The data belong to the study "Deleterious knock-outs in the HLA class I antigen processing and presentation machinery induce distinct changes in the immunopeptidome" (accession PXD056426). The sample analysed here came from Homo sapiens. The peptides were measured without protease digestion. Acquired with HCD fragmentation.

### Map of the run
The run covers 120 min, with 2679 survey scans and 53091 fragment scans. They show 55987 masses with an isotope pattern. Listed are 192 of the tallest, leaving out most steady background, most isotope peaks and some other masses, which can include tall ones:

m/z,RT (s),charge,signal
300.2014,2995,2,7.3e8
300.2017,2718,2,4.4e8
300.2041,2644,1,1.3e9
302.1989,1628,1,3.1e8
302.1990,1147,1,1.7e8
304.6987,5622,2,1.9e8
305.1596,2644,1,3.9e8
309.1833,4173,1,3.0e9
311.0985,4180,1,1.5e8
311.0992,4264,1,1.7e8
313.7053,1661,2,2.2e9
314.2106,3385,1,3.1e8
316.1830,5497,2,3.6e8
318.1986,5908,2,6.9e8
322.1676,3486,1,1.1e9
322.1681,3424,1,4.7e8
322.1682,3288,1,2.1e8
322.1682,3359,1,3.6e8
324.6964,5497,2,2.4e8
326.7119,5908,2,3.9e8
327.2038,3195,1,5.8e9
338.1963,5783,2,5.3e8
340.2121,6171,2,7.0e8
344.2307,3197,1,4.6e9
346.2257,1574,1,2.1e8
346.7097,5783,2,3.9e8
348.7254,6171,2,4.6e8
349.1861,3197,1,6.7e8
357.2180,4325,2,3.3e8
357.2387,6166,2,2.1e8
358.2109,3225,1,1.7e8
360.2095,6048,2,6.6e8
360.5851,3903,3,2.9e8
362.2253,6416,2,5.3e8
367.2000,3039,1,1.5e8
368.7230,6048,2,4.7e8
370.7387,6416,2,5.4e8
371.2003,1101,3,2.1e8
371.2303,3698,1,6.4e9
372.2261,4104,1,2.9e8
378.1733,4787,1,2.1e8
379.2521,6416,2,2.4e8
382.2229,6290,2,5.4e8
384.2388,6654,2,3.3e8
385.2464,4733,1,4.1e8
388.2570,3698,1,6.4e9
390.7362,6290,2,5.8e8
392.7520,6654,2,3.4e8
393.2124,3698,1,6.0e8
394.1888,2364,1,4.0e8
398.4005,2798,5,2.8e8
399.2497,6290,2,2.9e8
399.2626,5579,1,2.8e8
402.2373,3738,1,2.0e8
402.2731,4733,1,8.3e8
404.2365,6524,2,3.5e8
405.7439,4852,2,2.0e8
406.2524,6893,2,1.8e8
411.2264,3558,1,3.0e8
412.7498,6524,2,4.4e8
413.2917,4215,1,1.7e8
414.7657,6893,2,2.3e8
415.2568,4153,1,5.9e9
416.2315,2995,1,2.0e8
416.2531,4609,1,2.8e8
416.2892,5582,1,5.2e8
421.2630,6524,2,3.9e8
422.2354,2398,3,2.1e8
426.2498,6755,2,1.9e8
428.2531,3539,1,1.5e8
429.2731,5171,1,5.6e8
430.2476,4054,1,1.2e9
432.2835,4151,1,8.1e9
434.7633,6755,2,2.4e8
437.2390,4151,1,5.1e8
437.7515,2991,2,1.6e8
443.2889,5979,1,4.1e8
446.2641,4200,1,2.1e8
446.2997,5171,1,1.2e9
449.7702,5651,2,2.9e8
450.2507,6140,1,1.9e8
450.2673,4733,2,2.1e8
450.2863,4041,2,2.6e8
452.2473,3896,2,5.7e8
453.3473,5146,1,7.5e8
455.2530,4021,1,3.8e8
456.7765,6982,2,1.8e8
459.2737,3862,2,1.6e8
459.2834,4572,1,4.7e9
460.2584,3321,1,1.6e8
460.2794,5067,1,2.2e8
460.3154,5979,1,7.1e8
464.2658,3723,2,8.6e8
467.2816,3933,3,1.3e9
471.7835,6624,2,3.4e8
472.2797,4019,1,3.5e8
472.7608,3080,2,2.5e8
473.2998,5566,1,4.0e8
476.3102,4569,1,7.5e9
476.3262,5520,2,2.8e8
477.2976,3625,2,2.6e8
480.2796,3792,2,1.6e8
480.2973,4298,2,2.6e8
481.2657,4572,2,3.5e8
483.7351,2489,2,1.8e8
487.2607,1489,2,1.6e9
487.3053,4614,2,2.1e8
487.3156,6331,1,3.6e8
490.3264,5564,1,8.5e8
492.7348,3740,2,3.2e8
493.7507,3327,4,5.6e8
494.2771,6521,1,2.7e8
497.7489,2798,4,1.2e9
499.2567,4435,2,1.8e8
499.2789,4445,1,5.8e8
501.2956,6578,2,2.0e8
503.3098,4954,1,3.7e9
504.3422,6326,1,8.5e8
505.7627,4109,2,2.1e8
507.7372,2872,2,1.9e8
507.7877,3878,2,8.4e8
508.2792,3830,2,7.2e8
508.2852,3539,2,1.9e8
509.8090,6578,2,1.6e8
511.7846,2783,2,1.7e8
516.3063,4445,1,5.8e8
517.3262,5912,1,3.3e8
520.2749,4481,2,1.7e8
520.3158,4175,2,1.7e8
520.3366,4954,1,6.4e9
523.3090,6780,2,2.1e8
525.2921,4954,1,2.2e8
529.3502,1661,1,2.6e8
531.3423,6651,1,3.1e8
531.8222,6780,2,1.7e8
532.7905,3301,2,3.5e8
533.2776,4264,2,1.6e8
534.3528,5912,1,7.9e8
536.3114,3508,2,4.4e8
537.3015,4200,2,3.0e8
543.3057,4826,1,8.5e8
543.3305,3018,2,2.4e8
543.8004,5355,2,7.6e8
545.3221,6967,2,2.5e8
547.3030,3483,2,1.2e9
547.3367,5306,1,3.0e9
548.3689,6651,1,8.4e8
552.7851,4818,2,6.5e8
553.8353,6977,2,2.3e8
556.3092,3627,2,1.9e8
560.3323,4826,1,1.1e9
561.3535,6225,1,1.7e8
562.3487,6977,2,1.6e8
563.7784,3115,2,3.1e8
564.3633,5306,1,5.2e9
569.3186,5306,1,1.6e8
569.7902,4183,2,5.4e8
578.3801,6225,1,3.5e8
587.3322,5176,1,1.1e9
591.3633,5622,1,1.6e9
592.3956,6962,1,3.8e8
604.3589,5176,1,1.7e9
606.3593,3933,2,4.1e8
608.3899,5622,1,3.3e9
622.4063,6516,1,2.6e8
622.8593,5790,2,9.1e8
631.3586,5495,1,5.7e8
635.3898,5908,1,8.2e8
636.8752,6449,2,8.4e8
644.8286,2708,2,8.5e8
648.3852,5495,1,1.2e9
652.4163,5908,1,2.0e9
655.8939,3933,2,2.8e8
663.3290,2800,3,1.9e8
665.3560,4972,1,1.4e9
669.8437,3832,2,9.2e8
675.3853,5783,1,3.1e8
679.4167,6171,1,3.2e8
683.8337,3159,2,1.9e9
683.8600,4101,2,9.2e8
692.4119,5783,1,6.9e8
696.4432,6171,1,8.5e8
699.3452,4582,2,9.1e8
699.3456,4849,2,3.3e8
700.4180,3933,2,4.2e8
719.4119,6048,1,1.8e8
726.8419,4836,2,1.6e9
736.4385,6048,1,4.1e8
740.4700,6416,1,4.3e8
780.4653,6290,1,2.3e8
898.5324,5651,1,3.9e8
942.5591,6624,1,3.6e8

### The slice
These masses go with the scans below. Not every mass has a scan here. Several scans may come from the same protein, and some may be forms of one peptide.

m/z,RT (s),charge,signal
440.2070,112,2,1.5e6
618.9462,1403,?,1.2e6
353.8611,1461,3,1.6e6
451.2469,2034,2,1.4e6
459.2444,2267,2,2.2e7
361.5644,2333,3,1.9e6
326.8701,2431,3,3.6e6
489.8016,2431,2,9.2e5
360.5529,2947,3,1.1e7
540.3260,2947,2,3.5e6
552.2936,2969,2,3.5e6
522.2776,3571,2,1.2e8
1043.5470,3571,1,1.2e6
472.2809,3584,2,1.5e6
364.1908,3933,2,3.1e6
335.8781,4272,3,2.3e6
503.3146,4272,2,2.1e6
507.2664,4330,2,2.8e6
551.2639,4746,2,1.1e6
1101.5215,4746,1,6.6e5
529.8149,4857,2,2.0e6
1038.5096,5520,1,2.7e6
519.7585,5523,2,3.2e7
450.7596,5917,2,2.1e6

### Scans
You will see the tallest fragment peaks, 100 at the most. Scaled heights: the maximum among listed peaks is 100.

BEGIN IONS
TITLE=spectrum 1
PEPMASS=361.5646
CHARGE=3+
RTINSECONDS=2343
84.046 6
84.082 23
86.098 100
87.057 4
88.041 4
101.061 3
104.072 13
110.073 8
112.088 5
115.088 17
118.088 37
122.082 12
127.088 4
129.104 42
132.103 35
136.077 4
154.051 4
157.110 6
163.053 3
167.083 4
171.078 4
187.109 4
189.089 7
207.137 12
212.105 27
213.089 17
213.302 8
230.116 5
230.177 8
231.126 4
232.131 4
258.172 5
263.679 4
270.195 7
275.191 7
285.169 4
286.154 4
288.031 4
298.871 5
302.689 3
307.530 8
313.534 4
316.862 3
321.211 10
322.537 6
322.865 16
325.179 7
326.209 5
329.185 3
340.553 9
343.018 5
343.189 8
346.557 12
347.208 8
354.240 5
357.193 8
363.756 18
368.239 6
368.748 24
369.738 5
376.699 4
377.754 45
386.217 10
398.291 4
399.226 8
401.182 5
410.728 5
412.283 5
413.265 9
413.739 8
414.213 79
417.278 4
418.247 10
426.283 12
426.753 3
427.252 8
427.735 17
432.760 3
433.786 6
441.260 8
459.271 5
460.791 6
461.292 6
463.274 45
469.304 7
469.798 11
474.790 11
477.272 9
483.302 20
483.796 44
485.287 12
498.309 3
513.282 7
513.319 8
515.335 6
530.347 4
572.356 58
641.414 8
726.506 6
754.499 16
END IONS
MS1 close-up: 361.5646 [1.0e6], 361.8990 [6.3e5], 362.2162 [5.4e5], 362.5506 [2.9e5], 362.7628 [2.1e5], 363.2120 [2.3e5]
Explained peaks: 84.082 = imm K-NH3, 86.098 = imm L/I, 87.057 = imm N, 88.041 = imm D, 112.088 = imm R-NH3, 118.088 = y1, 127.088 = b2-NH3^2, 232.131 = y2, 270.195 = b2, 321.211 = b5^2, 329.185 = y3, 368.748 = b6-H2O^2, 377.754 = b6^2, 398.291 = b3, 417.278 = b7-H2O^2, 426.283 = b7^2, 474.790 = b8-NH3^2, 483.302 = b8^2, 513.319 = b4, 641.414 = b5, 726.506 = a6, 754.499 = b6
Possible sequences:
1) RLKDKIPNV - 99%
Protein: Condensin complex subunit 3 (NCAPG, Q9BPX3)

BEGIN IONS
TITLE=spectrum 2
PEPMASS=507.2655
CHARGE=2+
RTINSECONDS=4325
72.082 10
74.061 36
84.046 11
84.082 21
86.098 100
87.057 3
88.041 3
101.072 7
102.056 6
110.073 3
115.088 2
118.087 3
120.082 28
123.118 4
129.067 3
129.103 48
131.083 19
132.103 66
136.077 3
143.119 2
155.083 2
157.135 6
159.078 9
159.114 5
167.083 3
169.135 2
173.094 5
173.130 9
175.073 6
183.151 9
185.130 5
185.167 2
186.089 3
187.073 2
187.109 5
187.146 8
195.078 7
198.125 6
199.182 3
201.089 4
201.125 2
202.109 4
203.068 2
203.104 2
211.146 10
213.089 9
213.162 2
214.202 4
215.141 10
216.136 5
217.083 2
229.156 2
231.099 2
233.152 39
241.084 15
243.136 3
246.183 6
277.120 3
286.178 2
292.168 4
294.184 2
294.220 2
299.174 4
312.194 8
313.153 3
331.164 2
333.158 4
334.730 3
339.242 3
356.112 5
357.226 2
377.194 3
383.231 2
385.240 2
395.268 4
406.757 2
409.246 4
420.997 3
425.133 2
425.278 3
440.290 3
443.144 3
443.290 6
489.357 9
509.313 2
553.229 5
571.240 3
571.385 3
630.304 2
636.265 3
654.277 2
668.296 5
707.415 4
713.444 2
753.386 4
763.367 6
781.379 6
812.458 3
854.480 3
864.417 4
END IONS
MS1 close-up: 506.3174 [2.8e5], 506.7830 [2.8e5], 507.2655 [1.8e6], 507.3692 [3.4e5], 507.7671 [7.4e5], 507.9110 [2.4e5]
Explained peaks: 74.061 = imm T, 84.046 = a1, 84.082 = imm K-NH3, 86.098 = imm L/I, 88.041 = imm D, 101.072 = imm Q, 102.056 = imm E, 132.103 = y1, 175.073 = internal DS-CO, 183.151 = internal PI-CO, 198.125 = internal SK-H2O, 203.068 = internal DS, 211.146 = internal PI, 213.089 = a2, 215.141 = y2-H2O, 216.136 = internal SK, 233.152 = y2, 241.084 = b2, 277.120 = b5-H2O^2, 294.184 = internal PIT-H2O, 312.194 = internal PIT, 313.153 = internal DSK-H2O, 331.164 = internal DSK, 339.242 = internal KPI, 356.112 = b3, 425.133 = b4-H2O, 425.278 = y4-H2O, 440.290 = internal KPIT, 443.144 = b4, 443.290 = y4, 553.229 = b5-H2O, 571.240 = b5, 571.385 = y5, 668.296 = b6, 753.386 = a7, 763.367 = b7-H2O, 781.379 = b7, 864.417 = b8-H2O
Possible sequences:
1) [Gln->pyro-Glu]-QEDSKPITL - 99%
Protein: Nuclear factor 1 C-type (NFIC, P08651)

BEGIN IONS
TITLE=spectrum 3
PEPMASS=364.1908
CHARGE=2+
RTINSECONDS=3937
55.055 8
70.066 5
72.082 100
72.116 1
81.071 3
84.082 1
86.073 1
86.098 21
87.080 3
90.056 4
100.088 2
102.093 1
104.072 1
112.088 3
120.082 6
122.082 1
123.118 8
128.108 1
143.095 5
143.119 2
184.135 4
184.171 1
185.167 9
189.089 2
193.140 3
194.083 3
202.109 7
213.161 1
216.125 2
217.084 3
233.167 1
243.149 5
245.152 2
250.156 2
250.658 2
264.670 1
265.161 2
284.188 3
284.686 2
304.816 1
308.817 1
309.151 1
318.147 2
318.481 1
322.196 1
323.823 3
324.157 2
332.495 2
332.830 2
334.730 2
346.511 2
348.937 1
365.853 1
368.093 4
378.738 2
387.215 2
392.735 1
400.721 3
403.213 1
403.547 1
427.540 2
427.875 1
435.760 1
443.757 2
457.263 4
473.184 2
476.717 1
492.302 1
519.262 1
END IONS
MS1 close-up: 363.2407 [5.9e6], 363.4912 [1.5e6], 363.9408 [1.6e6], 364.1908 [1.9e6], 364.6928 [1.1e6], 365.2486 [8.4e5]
Explained peaks: -
Possible sequences: no peptide assigned

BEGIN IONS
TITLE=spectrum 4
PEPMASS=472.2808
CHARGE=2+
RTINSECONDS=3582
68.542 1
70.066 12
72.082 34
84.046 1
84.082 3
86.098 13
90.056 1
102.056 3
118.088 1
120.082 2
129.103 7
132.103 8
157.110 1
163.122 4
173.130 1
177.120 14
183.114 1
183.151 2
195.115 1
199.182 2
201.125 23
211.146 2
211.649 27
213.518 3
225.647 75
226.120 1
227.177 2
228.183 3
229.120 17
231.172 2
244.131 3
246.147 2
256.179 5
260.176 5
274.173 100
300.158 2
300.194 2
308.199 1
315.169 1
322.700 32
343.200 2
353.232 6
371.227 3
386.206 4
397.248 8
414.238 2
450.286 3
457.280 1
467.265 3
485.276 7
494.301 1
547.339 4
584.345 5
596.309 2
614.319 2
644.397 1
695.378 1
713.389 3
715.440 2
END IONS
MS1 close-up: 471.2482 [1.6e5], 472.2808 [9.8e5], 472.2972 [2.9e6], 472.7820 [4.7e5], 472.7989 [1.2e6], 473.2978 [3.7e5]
Explained peaks: 72.082 = imm V, 84.046 = imm E-H2O, 84.082 = imm K-NH3, 86.098 = imm L/I, 102.056 = imm E, 132.103 = y1, 201.125 = a2, 229.120 = b2, 231.172 = y2, 300.158 = b3, 315.169 = internal ADK, 343.200 = internal DKV, 386.206 = internal AADK, 414.238 = internal ADKV, 596.309 = b6-H2O, 614.319 = b6, 644.397 = y6, 695.378 = b7-H2O, 713.389 = b7, 715.440 = y7
Possible sequences:
1) VEAADKVVL - 55%
2) DLAPTSKVL - 40%
Another sequence also explains some of the peaks.
Protein: Huntingtin-interacting protein 1-related protein (HIP1R, O75146), if the peptide is right

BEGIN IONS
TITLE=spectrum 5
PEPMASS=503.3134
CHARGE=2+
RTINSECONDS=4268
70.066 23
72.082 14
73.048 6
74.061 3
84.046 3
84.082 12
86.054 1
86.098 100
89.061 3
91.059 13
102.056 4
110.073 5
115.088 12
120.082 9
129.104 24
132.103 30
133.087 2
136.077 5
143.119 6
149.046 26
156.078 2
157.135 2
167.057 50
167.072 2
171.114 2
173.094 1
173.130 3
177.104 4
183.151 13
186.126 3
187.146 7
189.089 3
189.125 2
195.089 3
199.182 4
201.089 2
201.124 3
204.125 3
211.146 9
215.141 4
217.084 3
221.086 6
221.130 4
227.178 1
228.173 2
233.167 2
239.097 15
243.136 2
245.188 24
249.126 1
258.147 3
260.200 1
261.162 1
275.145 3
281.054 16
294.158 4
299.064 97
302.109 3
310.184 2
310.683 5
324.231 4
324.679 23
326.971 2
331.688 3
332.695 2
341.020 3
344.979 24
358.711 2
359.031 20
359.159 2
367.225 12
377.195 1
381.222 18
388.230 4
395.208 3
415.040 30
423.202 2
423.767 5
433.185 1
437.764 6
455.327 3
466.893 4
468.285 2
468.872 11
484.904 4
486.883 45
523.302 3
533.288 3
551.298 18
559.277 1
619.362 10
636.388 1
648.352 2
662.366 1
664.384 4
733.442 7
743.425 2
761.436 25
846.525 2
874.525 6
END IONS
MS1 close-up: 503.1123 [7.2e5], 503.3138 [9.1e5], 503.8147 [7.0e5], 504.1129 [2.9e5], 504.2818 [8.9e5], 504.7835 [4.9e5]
Explained peaks: 70.066 = imm P, 72.082 = imm V, 84.046 = imm E-H2O, 84.082 = imm K-NH3, 86.098 = imm L/I, 102.056 = imm E, 110.073 = imm H, 132.103 = y1, 227.178 = y2-H2O, 245.188 = y2, 258.147 = b2, 294.158 = internal HGV, 324.231 = internal PIL, 324.679 = b6^2, 377.195 = b3-H2O, 381.222 = b7^2, 395.208 = b3, 423.202 = internal EHGV, 437.764 = b8^2, 455.327 = y4, 523.302 = a5, 533.288 = b5-H2O, 551.298 = b5, 648.352 = b6, 733.442 = a7, 743.425 = b7-H2O, 761.436 = b7, 846.525 = a8, 874.525 = b8
Possible sequences:
1) KEHGVPILI - 99%
Protein: Golgi-associated PDZ and coiled-coil motif-containing protein (GOPC, Q9HD26)

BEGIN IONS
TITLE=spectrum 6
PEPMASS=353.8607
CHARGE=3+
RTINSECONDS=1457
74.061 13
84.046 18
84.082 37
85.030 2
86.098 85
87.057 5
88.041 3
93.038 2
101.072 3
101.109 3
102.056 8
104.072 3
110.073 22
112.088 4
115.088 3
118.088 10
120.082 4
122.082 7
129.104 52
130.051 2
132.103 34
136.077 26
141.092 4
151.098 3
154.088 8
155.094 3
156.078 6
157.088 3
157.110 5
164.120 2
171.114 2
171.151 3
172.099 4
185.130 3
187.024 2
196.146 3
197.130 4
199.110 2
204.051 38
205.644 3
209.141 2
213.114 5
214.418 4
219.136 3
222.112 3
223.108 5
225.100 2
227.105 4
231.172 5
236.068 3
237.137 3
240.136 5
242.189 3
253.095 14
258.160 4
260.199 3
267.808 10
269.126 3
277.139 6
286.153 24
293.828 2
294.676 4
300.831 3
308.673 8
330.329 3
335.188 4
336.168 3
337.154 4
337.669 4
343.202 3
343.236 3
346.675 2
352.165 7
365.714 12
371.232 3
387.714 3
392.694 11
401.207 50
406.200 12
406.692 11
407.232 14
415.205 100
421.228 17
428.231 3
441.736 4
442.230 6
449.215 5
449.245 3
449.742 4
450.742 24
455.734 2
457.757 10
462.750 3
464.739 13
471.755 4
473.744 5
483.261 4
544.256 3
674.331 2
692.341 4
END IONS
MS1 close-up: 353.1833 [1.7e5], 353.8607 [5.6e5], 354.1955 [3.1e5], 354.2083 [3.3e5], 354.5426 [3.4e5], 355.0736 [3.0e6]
Explained peaks: 84.046 = imm E-H2O, 84.082 = imm K-NH3, 86.098 = imm L/I, 88.041 = imm D, 101.109 = imm K, 102.056 = imm E, 110.073 = imm H, 112.088 = imm R-NH3, 132.103 = y1, 136.077 = imm Y, 209.141 = internal HV-CO, 225.100 = internal DH-CO, 231.172 = y2, 237.137 = internal HV, 253.095 = internal DH, 258.160 = a2, 269.126 = b2-NH3, 286.153 = b2, 337.669 = b5-H2O^2, 346.675 = b5^2, 352.165 = internal DHV, 387.714 = y6^2, 406.200 = b6-H2O^2, 406.692 = b6-NH3^2, 415.205 = b6^2, 449.215 = b3, 455.734 = b7-H2O^2, 464.739 = b7^2, 483.261 = y4, 544.256 = internal YKDH, 674.331 = b5-H2O, 692.341 = b5
Possible sequences:
1) REYKDHVL - 99%
Protein: General transcription factor 3C polypeptide 1 (GTF3C1, Q12789)

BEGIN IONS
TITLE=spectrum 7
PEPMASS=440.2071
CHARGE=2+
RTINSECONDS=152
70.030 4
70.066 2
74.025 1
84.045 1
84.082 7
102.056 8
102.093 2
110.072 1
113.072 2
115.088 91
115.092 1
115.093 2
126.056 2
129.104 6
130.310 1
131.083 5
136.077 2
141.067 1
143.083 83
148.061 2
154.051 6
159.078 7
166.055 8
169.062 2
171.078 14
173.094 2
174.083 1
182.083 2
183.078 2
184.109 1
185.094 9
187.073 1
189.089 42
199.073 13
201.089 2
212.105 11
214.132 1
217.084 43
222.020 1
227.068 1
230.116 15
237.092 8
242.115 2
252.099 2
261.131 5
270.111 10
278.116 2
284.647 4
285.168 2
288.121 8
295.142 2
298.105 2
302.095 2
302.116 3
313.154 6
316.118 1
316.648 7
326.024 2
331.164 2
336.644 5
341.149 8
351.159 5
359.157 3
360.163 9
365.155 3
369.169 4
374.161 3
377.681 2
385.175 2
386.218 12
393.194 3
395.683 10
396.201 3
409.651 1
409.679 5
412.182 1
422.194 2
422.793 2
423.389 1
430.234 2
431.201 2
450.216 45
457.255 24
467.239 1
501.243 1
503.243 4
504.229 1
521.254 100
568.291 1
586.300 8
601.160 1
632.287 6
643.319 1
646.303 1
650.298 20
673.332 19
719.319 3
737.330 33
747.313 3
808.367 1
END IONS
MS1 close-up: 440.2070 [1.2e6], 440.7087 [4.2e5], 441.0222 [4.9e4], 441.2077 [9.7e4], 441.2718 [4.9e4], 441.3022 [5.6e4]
Explained peaks: 84.045 = imm E-H2O, 102.056 = imm E, 115.088 = a2, 131.083 = internal AS-CO, 141.067 = internal AS-H2O, 143.083 = b2, 159.078 = internal AS, 166.055 = y1, 173.094 = y2-CH4SO, 183.078 = internal EA-H2O, 189.089 = internal SE-CO, 199.073 = internal SE-H2O, 201.089 = internal EA, 212.105 = b3-H2O, 214.132 = internal GR, 217.084 = internal SE, 230.116 = b3, 237.092 = y2, 261.131 = y5^2, 270.111 = internal ASE-H2O, 285.168 = internal AGR, 288.121 = internal ASE, 316.648 = y6-H2O^2, 331.164 = a4, 341.149 = b4-H2O, 359.157 = b4, 360.163 = y7-H2O^2, 369.169 = y7^2, 386.218 = y4-CH4SO, 393.194 = y3, 395.683 = y8-H2O^2, 412.182 = b5-H2O, 431.201 = p-H2O^2, 450.216 = y4, 457.255 = y5-CH4SO, 504.229 = y5-NH3, 521.254 = y5, 586.300 = y6-CH4SO, 632.287 = y6-H2O, 643.319 = b7, 650.298 = y6, 673.332 = y7-CH4SO, 719.319 = y7-H2O, 737.330 = y7, 808.367 = y8
Possible sequences:
1) AASEAGRAM[Oxidation] - 99%
Protein: Protein FAM50A (FAM50A, Q14320)

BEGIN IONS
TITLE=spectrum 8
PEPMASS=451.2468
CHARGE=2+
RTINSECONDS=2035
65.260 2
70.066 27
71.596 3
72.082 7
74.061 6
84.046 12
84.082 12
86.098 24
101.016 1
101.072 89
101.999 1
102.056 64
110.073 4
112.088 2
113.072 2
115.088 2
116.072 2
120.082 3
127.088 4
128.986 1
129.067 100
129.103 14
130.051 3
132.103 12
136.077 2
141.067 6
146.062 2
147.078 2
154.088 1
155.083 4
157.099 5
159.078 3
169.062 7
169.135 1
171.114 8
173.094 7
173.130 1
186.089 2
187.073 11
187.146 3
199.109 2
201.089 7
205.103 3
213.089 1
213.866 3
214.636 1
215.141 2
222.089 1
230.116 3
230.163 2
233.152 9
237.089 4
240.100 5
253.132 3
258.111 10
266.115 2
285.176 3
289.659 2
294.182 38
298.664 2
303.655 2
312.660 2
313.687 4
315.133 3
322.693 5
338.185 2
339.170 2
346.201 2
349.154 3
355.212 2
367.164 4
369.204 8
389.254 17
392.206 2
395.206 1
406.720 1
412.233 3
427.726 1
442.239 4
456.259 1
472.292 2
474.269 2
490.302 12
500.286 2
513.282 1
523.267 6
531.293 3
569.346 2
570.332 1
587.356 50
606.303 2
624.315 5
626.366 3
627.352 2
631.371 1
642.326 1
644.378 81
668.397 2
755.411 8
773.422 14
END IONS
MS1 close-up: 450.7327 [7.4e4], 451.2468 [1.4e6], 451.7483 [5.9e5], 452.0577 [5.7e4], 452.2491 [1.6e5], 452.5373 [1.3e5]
Explained peaks: 70.066 = imm P, 74.061 = imm T, 84.046 = imm E-H2O, 86.098 = imm L/I, 101.072 = a2, 102.056 = imm E, 112.088 = imm R-NH3, 127.088 = internal GP-CO, 129.067 = b2, 132.103 = y1, 155.083 = internal GP, 159.078 = internal EG-CO, 169.062 = internal EG-H2O, 171.114 = internal PT-CO, 173.094 = internal AE-CO, 187.073 = internal EG, 199.109 = internal PT, 201.089 = internal AE, 215.141 = y2-H2O, 230.116 = a3, 233.152 = y2, 240.100 = b3-H2O, 258.111 = b3, 285.176 = y5-H2O^2, 294.182 = y5^2, 313.687 = y6-H2O^2, 315.133 = b4, 322.693 = y6^2, 355.212 = internal PTR, 389.254 = y3, 412.233 = internal GPTR, 442.239 = p-H2O^2, 456.259 = internal PTRT, 472.292 = y4-H2O, 490.302 = y4, 569.346 = y5-H2O, 570.332 = y5-NH3, 587.356 = y5, 626.366 = y6-H2O, 627.352 = y6-NH3, 644.378 = y6, 755.411 = y7-H2O, 773.422 = y7
Possible sequences:
1) GAEGPTRTL - 99%
Protein: Obscurin-like protein 1 (OBSL1, O75147)

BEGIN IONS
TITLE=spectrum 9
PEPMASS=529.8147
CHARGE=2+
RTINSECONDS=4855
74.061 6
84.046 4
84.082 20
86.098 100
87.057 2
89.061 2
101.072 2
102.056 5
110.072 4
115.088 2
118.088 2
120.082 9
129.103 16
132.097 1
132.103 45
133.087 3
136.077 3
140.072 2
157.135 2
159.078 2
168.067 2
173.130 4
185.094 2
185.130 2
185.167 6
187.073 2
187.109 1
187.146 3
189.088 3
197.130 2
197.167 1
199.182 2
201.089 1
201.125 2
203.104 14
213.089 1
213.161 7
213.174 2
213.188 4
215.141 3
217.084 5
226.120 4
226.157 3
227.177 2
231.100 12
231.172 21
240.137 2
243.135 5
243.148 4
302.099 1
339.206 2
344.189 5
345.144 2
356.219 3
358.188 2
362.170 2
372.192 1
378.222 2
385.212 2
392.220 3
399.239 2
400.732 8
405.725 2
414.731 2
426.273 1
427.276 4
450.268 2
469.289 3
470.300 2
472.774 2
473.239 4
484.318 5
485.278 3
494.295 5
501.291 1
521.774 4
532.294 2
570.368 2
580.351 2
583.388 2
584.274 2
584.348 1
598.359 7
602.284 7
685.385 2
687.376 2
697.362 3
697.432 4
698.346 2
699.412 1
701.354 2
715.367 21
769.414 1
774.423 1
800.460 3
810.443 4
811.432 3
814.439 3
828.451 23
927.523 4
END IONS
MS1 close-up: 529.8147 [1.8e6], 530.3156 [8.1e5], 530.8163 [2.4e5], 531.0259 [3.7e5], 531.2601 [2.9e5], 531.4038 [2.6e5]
Explained peaks: 74.061 = a1, 84.046 = imm E-H2O, 84.082 = imm K-NH3, 86.098 = imm L/I, 87.057 = imm N, 102.056 = imm E, 132.103 = y1, 199.182 = internal LL-CO, 203.104 = a2, 213.089 = b2-H2O, 213.161 = y2-H2O, 215.141 = internal EL-CO, 227.177 = internal LL, 231.100 = b2, 231.172 = y2, 243.135 = internal EL, 243.148 = internal NK, 345.144 = b3, 356.219 = internal ELL, 358.188 = b6^2, 372.192 = internal ENK, 405.725 = b7-H2O^2, 414.731 = b7^2, 473.239 = b4, 484.318 = internal KELL, 485.278 = internal NKEL, 584.274 = b5-H2O, 602.284 = b5, 687.376 = a6, 697.362 = b6-H2O, 698.346 = b6-NH3, 715.367 = b6, 800.460 = a7, 810.443 = b7-H2O, 811.432 = b7-NH3, 828.451 = b7, 927.523 = b8
Possible sequences:
1) TENKELLVL - 99%
Protein: BBSome complex member BBS1 (BBS1, Q8NFJ9)

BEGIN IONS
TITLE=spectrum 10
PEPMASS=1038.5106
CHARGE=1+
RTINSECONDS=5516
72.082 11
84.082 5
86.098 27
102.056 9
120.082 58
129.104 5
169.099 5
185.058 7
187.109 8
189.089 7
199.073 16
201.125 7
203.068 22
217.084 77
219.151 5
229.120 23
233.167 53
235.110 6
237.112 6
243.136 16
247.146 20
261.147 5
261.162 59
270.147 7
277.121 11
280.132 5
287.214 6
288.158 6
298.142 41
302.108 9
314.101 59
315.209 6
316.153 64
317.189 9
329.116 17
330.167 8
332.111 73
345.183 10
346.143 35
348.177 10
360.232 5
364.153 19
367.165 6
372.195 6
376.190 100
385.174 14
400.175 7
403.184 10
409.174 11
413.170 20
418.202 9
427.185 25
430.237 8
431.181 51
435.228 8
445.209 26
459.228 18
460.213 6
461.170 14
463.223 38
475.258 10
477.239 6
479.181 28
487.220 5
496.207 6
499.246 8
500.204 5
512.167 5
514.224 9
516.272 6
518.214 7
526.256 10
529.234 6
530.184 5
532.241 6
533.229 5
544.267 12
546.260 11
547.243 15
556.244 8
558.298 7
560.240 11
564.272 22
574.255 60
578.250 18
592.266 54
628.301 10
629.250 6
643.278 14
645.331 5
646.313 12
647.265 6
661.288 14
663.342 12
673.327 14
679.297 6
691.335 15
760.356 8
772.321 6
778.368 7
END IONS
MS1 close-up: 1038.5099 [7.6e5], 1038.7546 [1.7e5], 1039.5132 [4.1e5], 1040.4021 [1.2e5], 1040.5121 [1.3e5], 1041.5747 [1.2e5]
Explained peaks: 72.082 = imm V, 86.098 = imm L/I, 102.056 = imm E, 120.082 = imm F, 233.167 = a2, 243.136 = y2-H2O, 261.147 = y2, 261.162 = b2, 298.142 = internal LDS-H2O, 314.101 = internal DSE-H2O, 316.153 = internal LDS, 330.167 = y3-H2O, 332.111 = internal DSE, 348.177 = y3, 376.190 = b3, 403.184 = internal SEVS, 431.181 = internal DSEV, 435.228 = a4, 445.209 = b4-H2O, 463.223 = b4, 564.272 = a5, 574.255 = b5-H2O, 592.266 = b5, 663.342 = a6, 673.327 = b6-H2O, 691.335 = b6, 760.356 = b7-H2O, 778.368 = b7
Possible sequences:
1) FLDSEVSEL - 99%
Protein: Condensin complex subunit 3 (NCAPG, Q9BPX3)

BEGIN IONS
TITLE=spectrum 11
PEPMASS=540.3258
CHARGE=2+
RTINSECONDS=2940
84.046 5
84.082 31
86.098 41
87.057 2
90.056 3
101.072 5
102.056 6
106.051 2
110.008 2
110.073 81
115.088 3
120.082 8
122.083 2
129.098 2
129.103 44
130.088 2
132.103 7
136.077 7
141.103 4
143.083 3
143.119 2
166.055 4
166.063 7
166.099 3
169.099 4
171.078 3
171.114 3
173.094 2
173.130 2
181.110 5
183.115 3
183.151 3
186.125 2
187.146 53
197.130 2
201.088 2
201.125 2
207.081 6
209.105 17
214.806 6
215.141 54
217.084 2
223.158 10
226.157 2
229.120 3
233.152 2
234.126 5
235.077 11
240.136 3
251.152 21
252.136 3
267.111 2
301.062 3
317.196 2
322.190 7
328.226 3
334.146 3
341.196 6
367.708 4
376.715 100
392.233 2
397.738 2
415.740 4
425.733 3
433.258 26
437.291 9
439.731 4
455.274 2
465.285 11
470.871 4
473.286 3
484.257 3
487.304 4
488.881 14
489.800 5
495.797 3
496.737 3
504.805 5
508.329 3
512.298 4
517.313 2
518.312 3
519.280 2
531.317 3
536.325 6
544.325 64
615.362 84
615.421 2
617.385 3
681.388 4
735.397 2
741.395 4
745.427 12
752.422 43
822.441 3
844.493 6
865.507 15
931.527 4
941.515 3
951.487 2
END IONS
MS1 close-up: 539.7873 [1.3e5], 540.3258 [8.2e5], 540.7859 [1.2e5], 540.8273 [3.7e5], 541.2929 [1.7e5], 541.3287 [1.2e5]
Explained peaks: 86.098 = imm L/I, 90.056 = y1, 110.073 = imm H, 143.119 = internal GL-CO, 171.114 = internal GL, 181.110 = internal HA-CO, 187.146 = a2, 197.130 = b2-H2O, 209.105 = internal HA, 215.141 = b2, 223.158 = internal LH-CO, 251.152 = internal LH, 317.196 = y3, 322.190 = internal LHA, 328.226 = b3, 376.715 = y8^2, 433.258 = y9^2, 437.291 = a4, 465.285 = b4, 487.304 = y5, 489.800 = y10^2, 495.797 = b10^2, 508.329 = a5, 518.312 = b5-H2O, 531.317 = p-H2O^2, 536.325 = b5, 544.325 = y6, 615.362 = y7, 735.397 = y8-NH3, 752.422 = y8, 865.507 = y9
Possible sequences:
1) TLLHAGGLARA - 99%
Protein: Protein ELFN1 (ELFN1, P0C7U0)
Probable second peptide in the scan: M[Oxidation]SVEVRQTL/2 at m/z 539.79, with 132.103 = y1, 233.152 = y2, 235.077 = b2, 334.146 = b3, 517.313 = y4, 745.427 = y6, 844.493 = y7, 931.527 = y8

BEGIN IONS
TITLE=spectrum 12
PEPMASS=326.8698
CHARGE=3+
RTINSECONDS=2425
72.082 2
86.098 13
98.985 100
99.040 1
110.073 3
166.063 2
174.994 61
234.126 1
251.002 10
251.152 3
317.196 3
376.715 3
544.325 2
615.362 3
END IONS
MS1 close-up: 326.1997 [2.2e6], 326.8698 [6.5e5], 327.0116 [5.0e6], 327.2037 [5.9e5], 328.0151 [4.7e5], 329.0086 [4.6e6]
Against scan 11, this peptide measures about 101.05 Da lighter. Recurring here: scan 11's y3, y6, y7 and y8^2.
Explained peaks: 86.098 = imm L/I, 110.073 = imm H, 317.196 = y3, 376.715 = y8^2, 544.325 = y6, 615.362 = y7
Possible sequences:
1) LLHAGGLARA - 90%
Protein: Protein ELFN1 (ELFN1, P0C7U0)

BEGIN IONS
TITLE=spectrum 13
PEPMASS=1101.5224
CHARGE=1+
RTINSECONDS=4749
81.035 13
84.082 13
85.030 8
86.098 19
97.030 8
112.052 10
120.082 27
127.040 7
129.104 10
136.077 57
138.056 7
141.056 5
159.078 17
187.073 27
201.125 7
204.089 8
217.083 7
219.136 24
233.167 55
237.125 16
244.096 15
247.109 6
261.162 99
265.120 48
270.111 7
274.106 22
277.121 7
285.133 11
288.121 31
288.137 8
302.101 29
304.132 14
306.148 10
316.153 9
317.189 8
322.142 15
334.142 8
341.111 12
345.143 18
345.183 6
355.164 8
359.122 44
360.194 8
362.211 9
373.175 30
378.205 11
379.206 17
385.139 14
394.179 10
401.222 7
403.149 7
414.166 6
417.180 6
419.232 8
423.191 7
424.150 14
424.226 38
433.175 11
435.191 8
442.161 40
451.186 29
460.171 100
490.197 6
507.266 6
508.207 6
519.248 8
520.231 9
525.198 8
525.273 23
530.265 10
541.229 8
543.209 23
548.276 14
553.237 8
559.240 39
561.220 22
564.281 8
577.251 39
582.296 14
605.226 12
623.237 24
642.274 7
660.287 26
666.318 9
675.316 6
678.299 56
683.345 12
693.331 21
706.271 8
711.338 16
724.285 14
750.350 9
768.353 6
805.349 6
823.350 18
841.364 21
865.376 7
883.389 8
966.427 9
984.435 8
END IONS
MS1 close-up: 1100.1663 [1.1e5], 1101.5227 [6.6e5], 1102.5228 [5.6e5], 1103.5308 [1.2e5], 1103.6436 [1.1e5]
Explained peaks: 86.098 = imm L/I, 120.082 = imm F, 136.077 = imm Y, 201.125 = y2-H2O, 219.136 = y2, 233.167 = a2, 244.096 = internal GEG, 261.162 = b2, 270.111 = internal TGE-H2O, 274.106 = internal GDT, 288.121 = internal TGE, 302.101 = internal EGD, 304.132 = internal YTG-H2O, 316.153 = y3-H2O, 322.142 = internal YTG, 345.143 = internal TGEG, 359.122 = internal GEGD, 360.194 = internal LYT-H2O, 373.175 = y4-H2O, 378.205 = internal LYT, 403.149 = internal EGDT, 424.226 = b3, 451.186 = internal YTGE, 520.231 = y5, 525.273 = b4, 559.240 = y6-H2O, 564.281 = b5-H2O, 577.251 = y6, 582.296 = b5, 660.287 = y7-H2O, 678.299 = y7, 683.345 = a6, 693.331 = b6-H2O, 711.338 = b6, 750.350 = b7-H2O, 823.350 = y8-H2O, 841.364 = y8, 865.376 = b8-H2O, 883.389 = b8, 966.427 = b9-H2O, 984.435 = b9
Possible sequences:
1) FLYTGEGDTV - 99%
Protein: E3 ubiquitin-protein ligase XIAP (XIAP, P98170)

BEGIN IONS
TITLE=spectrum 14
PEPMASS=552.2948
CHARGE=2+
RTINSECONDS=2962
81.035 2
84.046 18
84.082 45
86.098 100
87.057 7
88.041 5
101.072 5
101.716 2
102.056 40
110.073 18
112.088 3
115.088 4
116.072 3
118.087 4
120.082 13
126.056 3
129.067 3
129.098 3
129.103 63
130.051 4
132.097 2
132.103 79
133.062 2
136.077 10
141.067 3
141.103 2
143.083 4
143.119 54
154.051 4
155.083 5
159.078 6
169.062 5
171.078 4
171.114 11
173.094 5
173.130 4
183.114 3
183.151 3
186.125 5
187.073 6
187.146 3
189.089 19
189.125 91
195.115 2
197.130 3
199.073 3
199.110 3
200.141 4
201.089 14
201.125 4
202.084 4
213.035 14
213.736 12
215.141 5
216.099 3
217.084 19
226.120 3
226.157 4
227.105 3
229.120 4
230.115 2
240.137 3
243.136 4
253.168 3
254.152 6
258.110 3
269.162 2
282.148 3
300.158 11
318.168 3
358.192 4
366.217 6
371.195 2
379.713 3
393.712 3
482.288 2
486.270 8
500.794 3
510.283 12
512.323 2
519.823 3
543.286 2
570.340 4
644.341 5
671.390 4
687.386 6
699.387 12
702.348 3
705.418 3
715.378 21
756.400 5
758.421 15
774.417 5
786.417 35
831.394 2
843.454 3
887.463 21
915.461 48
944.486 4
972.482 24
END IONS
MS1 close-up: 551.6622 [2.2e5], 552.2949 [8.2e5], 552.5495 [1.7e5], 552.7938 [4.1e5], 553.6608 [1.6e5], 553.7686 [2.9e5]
Explained peaks: 84.046 = imm E-H2O, 86.098 = imm L/I, 101.072 = internal GA-CO, 102.056 = imm E, 112.088 = imm R-NH3, 115.088 = internal AA-CO, 129.067 = internal GA, 132.103 = y1, 141.067 = internal TG-H2O, 143.083 = internal AA, 159.078 = internal TG, 169.062 = internal EG-H2O, 171.114 = y2-H2O, 173.094 = internal AE-CO, 187.073 = internal EG, 189.089 = a2, 189.125 = y2, 199.073 = b2-H2O, 201.089 = internal AE, 215.141 = internal EL-CO, 217.084 = b2, 230.115 = internal TGA, 243.136 = internal EL, 258.110 = internal AEG, 300.158 = y3-H2O, 318.168 = y3, 358.192 = b7^2, 371.195 = y4-H2O, 393.712 = b8^2, 486.270 = b4, 543.286 = p-H2O^2, 644.341 = b6, 687.386 = a7, 715.378 = b7, 756.400 = y8-H2O, 758.421 = a8, 774.417 = y8, 786.417 = b8, 887.463 = a9, 915.461 = b9, 944.486 = a10, 972.482 = b10
Possible sequences:
1) SELRTGAAEGL - 99%
Protein: Condensin complex subunit 3 (NCAPG, Q9BPX3)

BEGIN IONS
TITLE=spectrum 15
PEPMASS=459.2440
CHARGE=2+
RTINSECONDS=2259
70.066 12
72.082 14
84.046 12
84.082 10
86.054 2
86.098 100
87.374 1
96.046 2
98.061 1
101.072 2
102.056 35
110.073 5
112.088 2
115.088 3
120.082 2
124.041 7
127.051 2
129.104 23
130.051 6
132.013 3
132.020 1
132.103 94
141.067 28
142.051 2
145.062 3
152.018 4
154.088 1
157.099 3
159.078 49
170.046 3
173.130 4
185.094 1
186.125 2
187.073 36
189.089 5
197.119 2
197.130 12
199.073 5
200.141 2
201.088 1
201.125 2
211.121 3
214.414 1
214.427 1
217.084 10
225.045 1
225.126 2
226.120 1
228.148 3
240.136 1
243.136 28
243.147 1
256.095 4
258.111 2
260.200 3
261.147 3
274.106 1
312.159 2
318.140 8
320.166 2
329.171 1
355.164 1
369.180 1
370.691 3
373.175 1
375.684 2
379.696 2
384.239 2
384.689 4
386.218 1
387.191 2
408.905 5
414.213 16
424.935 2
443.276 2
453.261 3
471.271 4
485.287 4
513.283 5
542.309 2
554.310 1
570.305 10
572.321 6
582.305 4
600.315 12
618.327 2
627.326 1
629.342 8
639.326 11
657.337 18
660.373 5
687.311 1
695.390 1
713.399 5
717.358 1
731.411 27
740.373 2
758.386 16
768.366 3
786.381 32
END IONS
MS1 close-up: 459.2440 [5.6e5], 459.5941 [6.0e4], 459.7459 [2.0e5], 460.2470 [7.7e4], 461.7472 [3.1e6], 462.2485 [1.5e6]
Explained peaks: 72.082 = imm V, 84.046 = imm E-H2O, 86.098 = imm L/I, 102.056 = imm E, 112.088 = imm R-NH3, 127.051 = internal GS-H2O, 129.104 = internal VG-CO, 132.103 = y1, 145.062 = internal GS, 157.099 = internal VG, 159.078 = a2, 187.073 = b2, 189.089 = internal SE-CO, 199.073 = internal SE-H2O, 201.088 = internal EA, 217.084 = internal SE, 228.148 = internal AR, 243.136 = y2-H2O, 256.095 = internal GSE-H2O, 258.111 = b3, 261.147 = y2, 274.106 = internal GSE, 320.166 = b7-H2O^2, 329.171 = b7^2, 373.175 = internal VGSE, 384.239 = internal ARVG, 384.689 = b8-H2O^2, 386.218 = a4, 387.191 = y4-H2O, 414.213 = b4, 485.287 = a5, 513.283 = b5, 542.309 = a6, 570.305 = b6, 629.342 = a7, 639.326 = b7-H2O, 657.337 = b7, 660.373 = y6, 713.399 = y7-H2O, 731.411 = y7, 758.386 = a8, 768.366 = b8-H2O, 786.381 = b8
Possible sequences:
1) GEARVGSEL - 99%
Protein: General transcription factor 3C polypeptide 1 (GTF3C1, Q12789)

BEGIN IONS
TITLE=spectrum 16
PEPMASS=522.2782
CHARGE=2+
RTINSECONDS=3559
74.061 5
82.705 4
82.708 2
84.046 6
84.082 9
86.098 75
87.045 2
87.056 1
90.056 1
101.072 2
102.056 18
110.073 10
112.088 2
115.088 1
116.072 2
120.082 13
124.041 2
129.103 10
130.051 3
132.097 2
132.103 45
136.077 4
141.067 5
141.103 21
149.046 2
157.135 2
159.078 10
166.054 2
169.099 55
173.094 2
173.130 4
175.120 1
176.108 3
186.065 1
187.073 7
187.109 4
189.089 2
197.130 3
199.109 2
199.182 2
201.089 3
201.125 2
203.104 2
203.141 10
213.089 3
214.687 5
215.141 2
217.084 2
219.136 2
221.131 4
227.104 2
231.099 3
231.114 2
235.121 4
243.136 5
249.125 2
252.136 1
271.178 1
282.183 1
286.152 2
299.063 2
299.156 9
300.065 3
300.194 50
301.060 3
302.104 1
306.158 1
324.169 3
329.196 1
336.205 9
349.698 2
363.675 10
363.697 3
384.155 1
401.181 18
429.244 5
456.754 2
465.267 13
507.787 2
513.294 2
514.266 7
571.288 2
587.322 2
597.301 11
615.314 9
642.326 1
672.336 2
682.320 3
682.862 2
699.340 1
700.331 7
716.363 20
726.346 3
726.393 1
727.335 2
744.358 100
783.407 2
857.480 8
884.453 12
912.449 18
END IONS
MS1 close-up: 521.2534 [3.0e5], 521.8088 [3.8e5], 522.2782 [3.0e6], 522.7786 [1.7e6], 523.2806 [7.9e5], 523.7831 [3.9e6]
Explained peaks: 74.061 = imm T, 84.046 = imm E-H2O, 86.098 = imm L/I, 102.056 = imm E, 112.088 = imm R-NH3, 132.103 = y1, 141.103 = internal PA-CO, 169.099 = internal PA, 197.130 = internal IT-H2O, 199.109 = internal EP-CO, 203.104 = internal TE-CO, 203.141 = y2, 213.089 = internal TE-H2O, 215.141 = internal IT, 227.104 = internal EP, 231.099 = internal TE, 249.125 = b4-NH3^2, 282.183 = y3-H2O, 286.152 = b2, 299.156 = b5-H2O^2, 300.194 = y3, 363.675 = b6-H2O^2, 384.155 = b3-NH3, 401.181 = b3, 514.266 = b4, 587.322 = a5, 597.301 = b5-H2O, 615.314 = b5, 716.363 = a6, 726.346 = b6-H2O, 727.335 = b6-NH3, 744.358 = b6, 884.453 = a8, 912.449 = b8
Possible sequences:
1) REDITEPAI - 99%
Protein: Catenin beta-1 (CTNNB1, P35222)

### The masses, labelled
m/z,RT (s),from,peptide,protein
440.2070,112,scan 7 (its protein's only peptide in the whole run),AASEAGRAM[Oxidation],FAM50A (rests on one peptide)
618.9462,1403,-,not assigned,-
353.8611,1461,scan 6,REYKDHVL,GTF3C1
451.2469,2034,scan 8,GAEGPTRTL,OBSL1
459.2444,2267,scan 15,GEARVGSEL,GTF3C1
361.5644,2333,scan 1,RLKDKIPNV,NCAPG
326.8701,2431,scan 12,LLHAGGLARA,ELFN1
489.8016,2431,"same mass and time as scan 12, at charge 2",LLHAGGLARA,ELFN1
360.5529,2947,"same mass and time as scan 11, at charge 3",TLLHAGGLARA,ELFN1
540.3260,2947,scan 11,TLLHAGGLARA,ELFN1
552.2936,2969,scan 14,SELRTGAAEGL,NCAPG
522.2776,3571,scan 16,REDITEPAI,CTNNB1
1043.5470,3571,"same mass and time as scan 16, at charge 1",REDITEPAI,CTNNB1
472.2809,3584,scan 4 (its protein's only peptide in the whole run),VEAADKVVL (uncertain),"HIP1R, if the peptide is right (rests on one peptide)"
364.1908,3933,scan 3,not assigned,-
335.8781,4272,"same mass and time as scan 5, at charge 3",KEHGVPILI,GOPC
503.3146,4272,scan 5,KEHGVPILI,GOPC
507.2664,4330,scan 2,[Gln->pyro-Glu]-QEDSKPITL,NFIC
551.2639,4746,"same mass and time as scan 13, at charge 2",FLYTGEGDTV,XIAP
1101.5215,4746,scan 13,FLYTGEGDTV,XIAP
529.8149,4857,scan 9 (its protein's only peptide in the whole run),TENKELLVL,BBS1 (rests on one peptide)
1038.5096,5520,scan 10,FLDSEVSEL,NCAPG
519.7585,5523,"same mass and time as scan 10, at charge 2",FLDSEVSEL,NCAPG
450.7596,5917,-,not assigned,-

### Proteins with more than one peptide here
- Scans 1, 10 and 14: 3 peptides of Condensin complex subunit 3 (NCAPG, Q9BPX3). These scans cover residues 150-158 and 699-715 of its 1015 residues.
- Scans 6 and 15: 2 peptides of General transcription factor 3C polypeptide 1 (GTF3C1, Q12789). These scans cover residues 1179-1187 and 1457-1464 of its 2109 residues.
- Scans 11 and 12: 2 peptides of Protein ELFN1 (ELFN1, P0C7U0). These scans cover residues 17-27 of its 828 residues.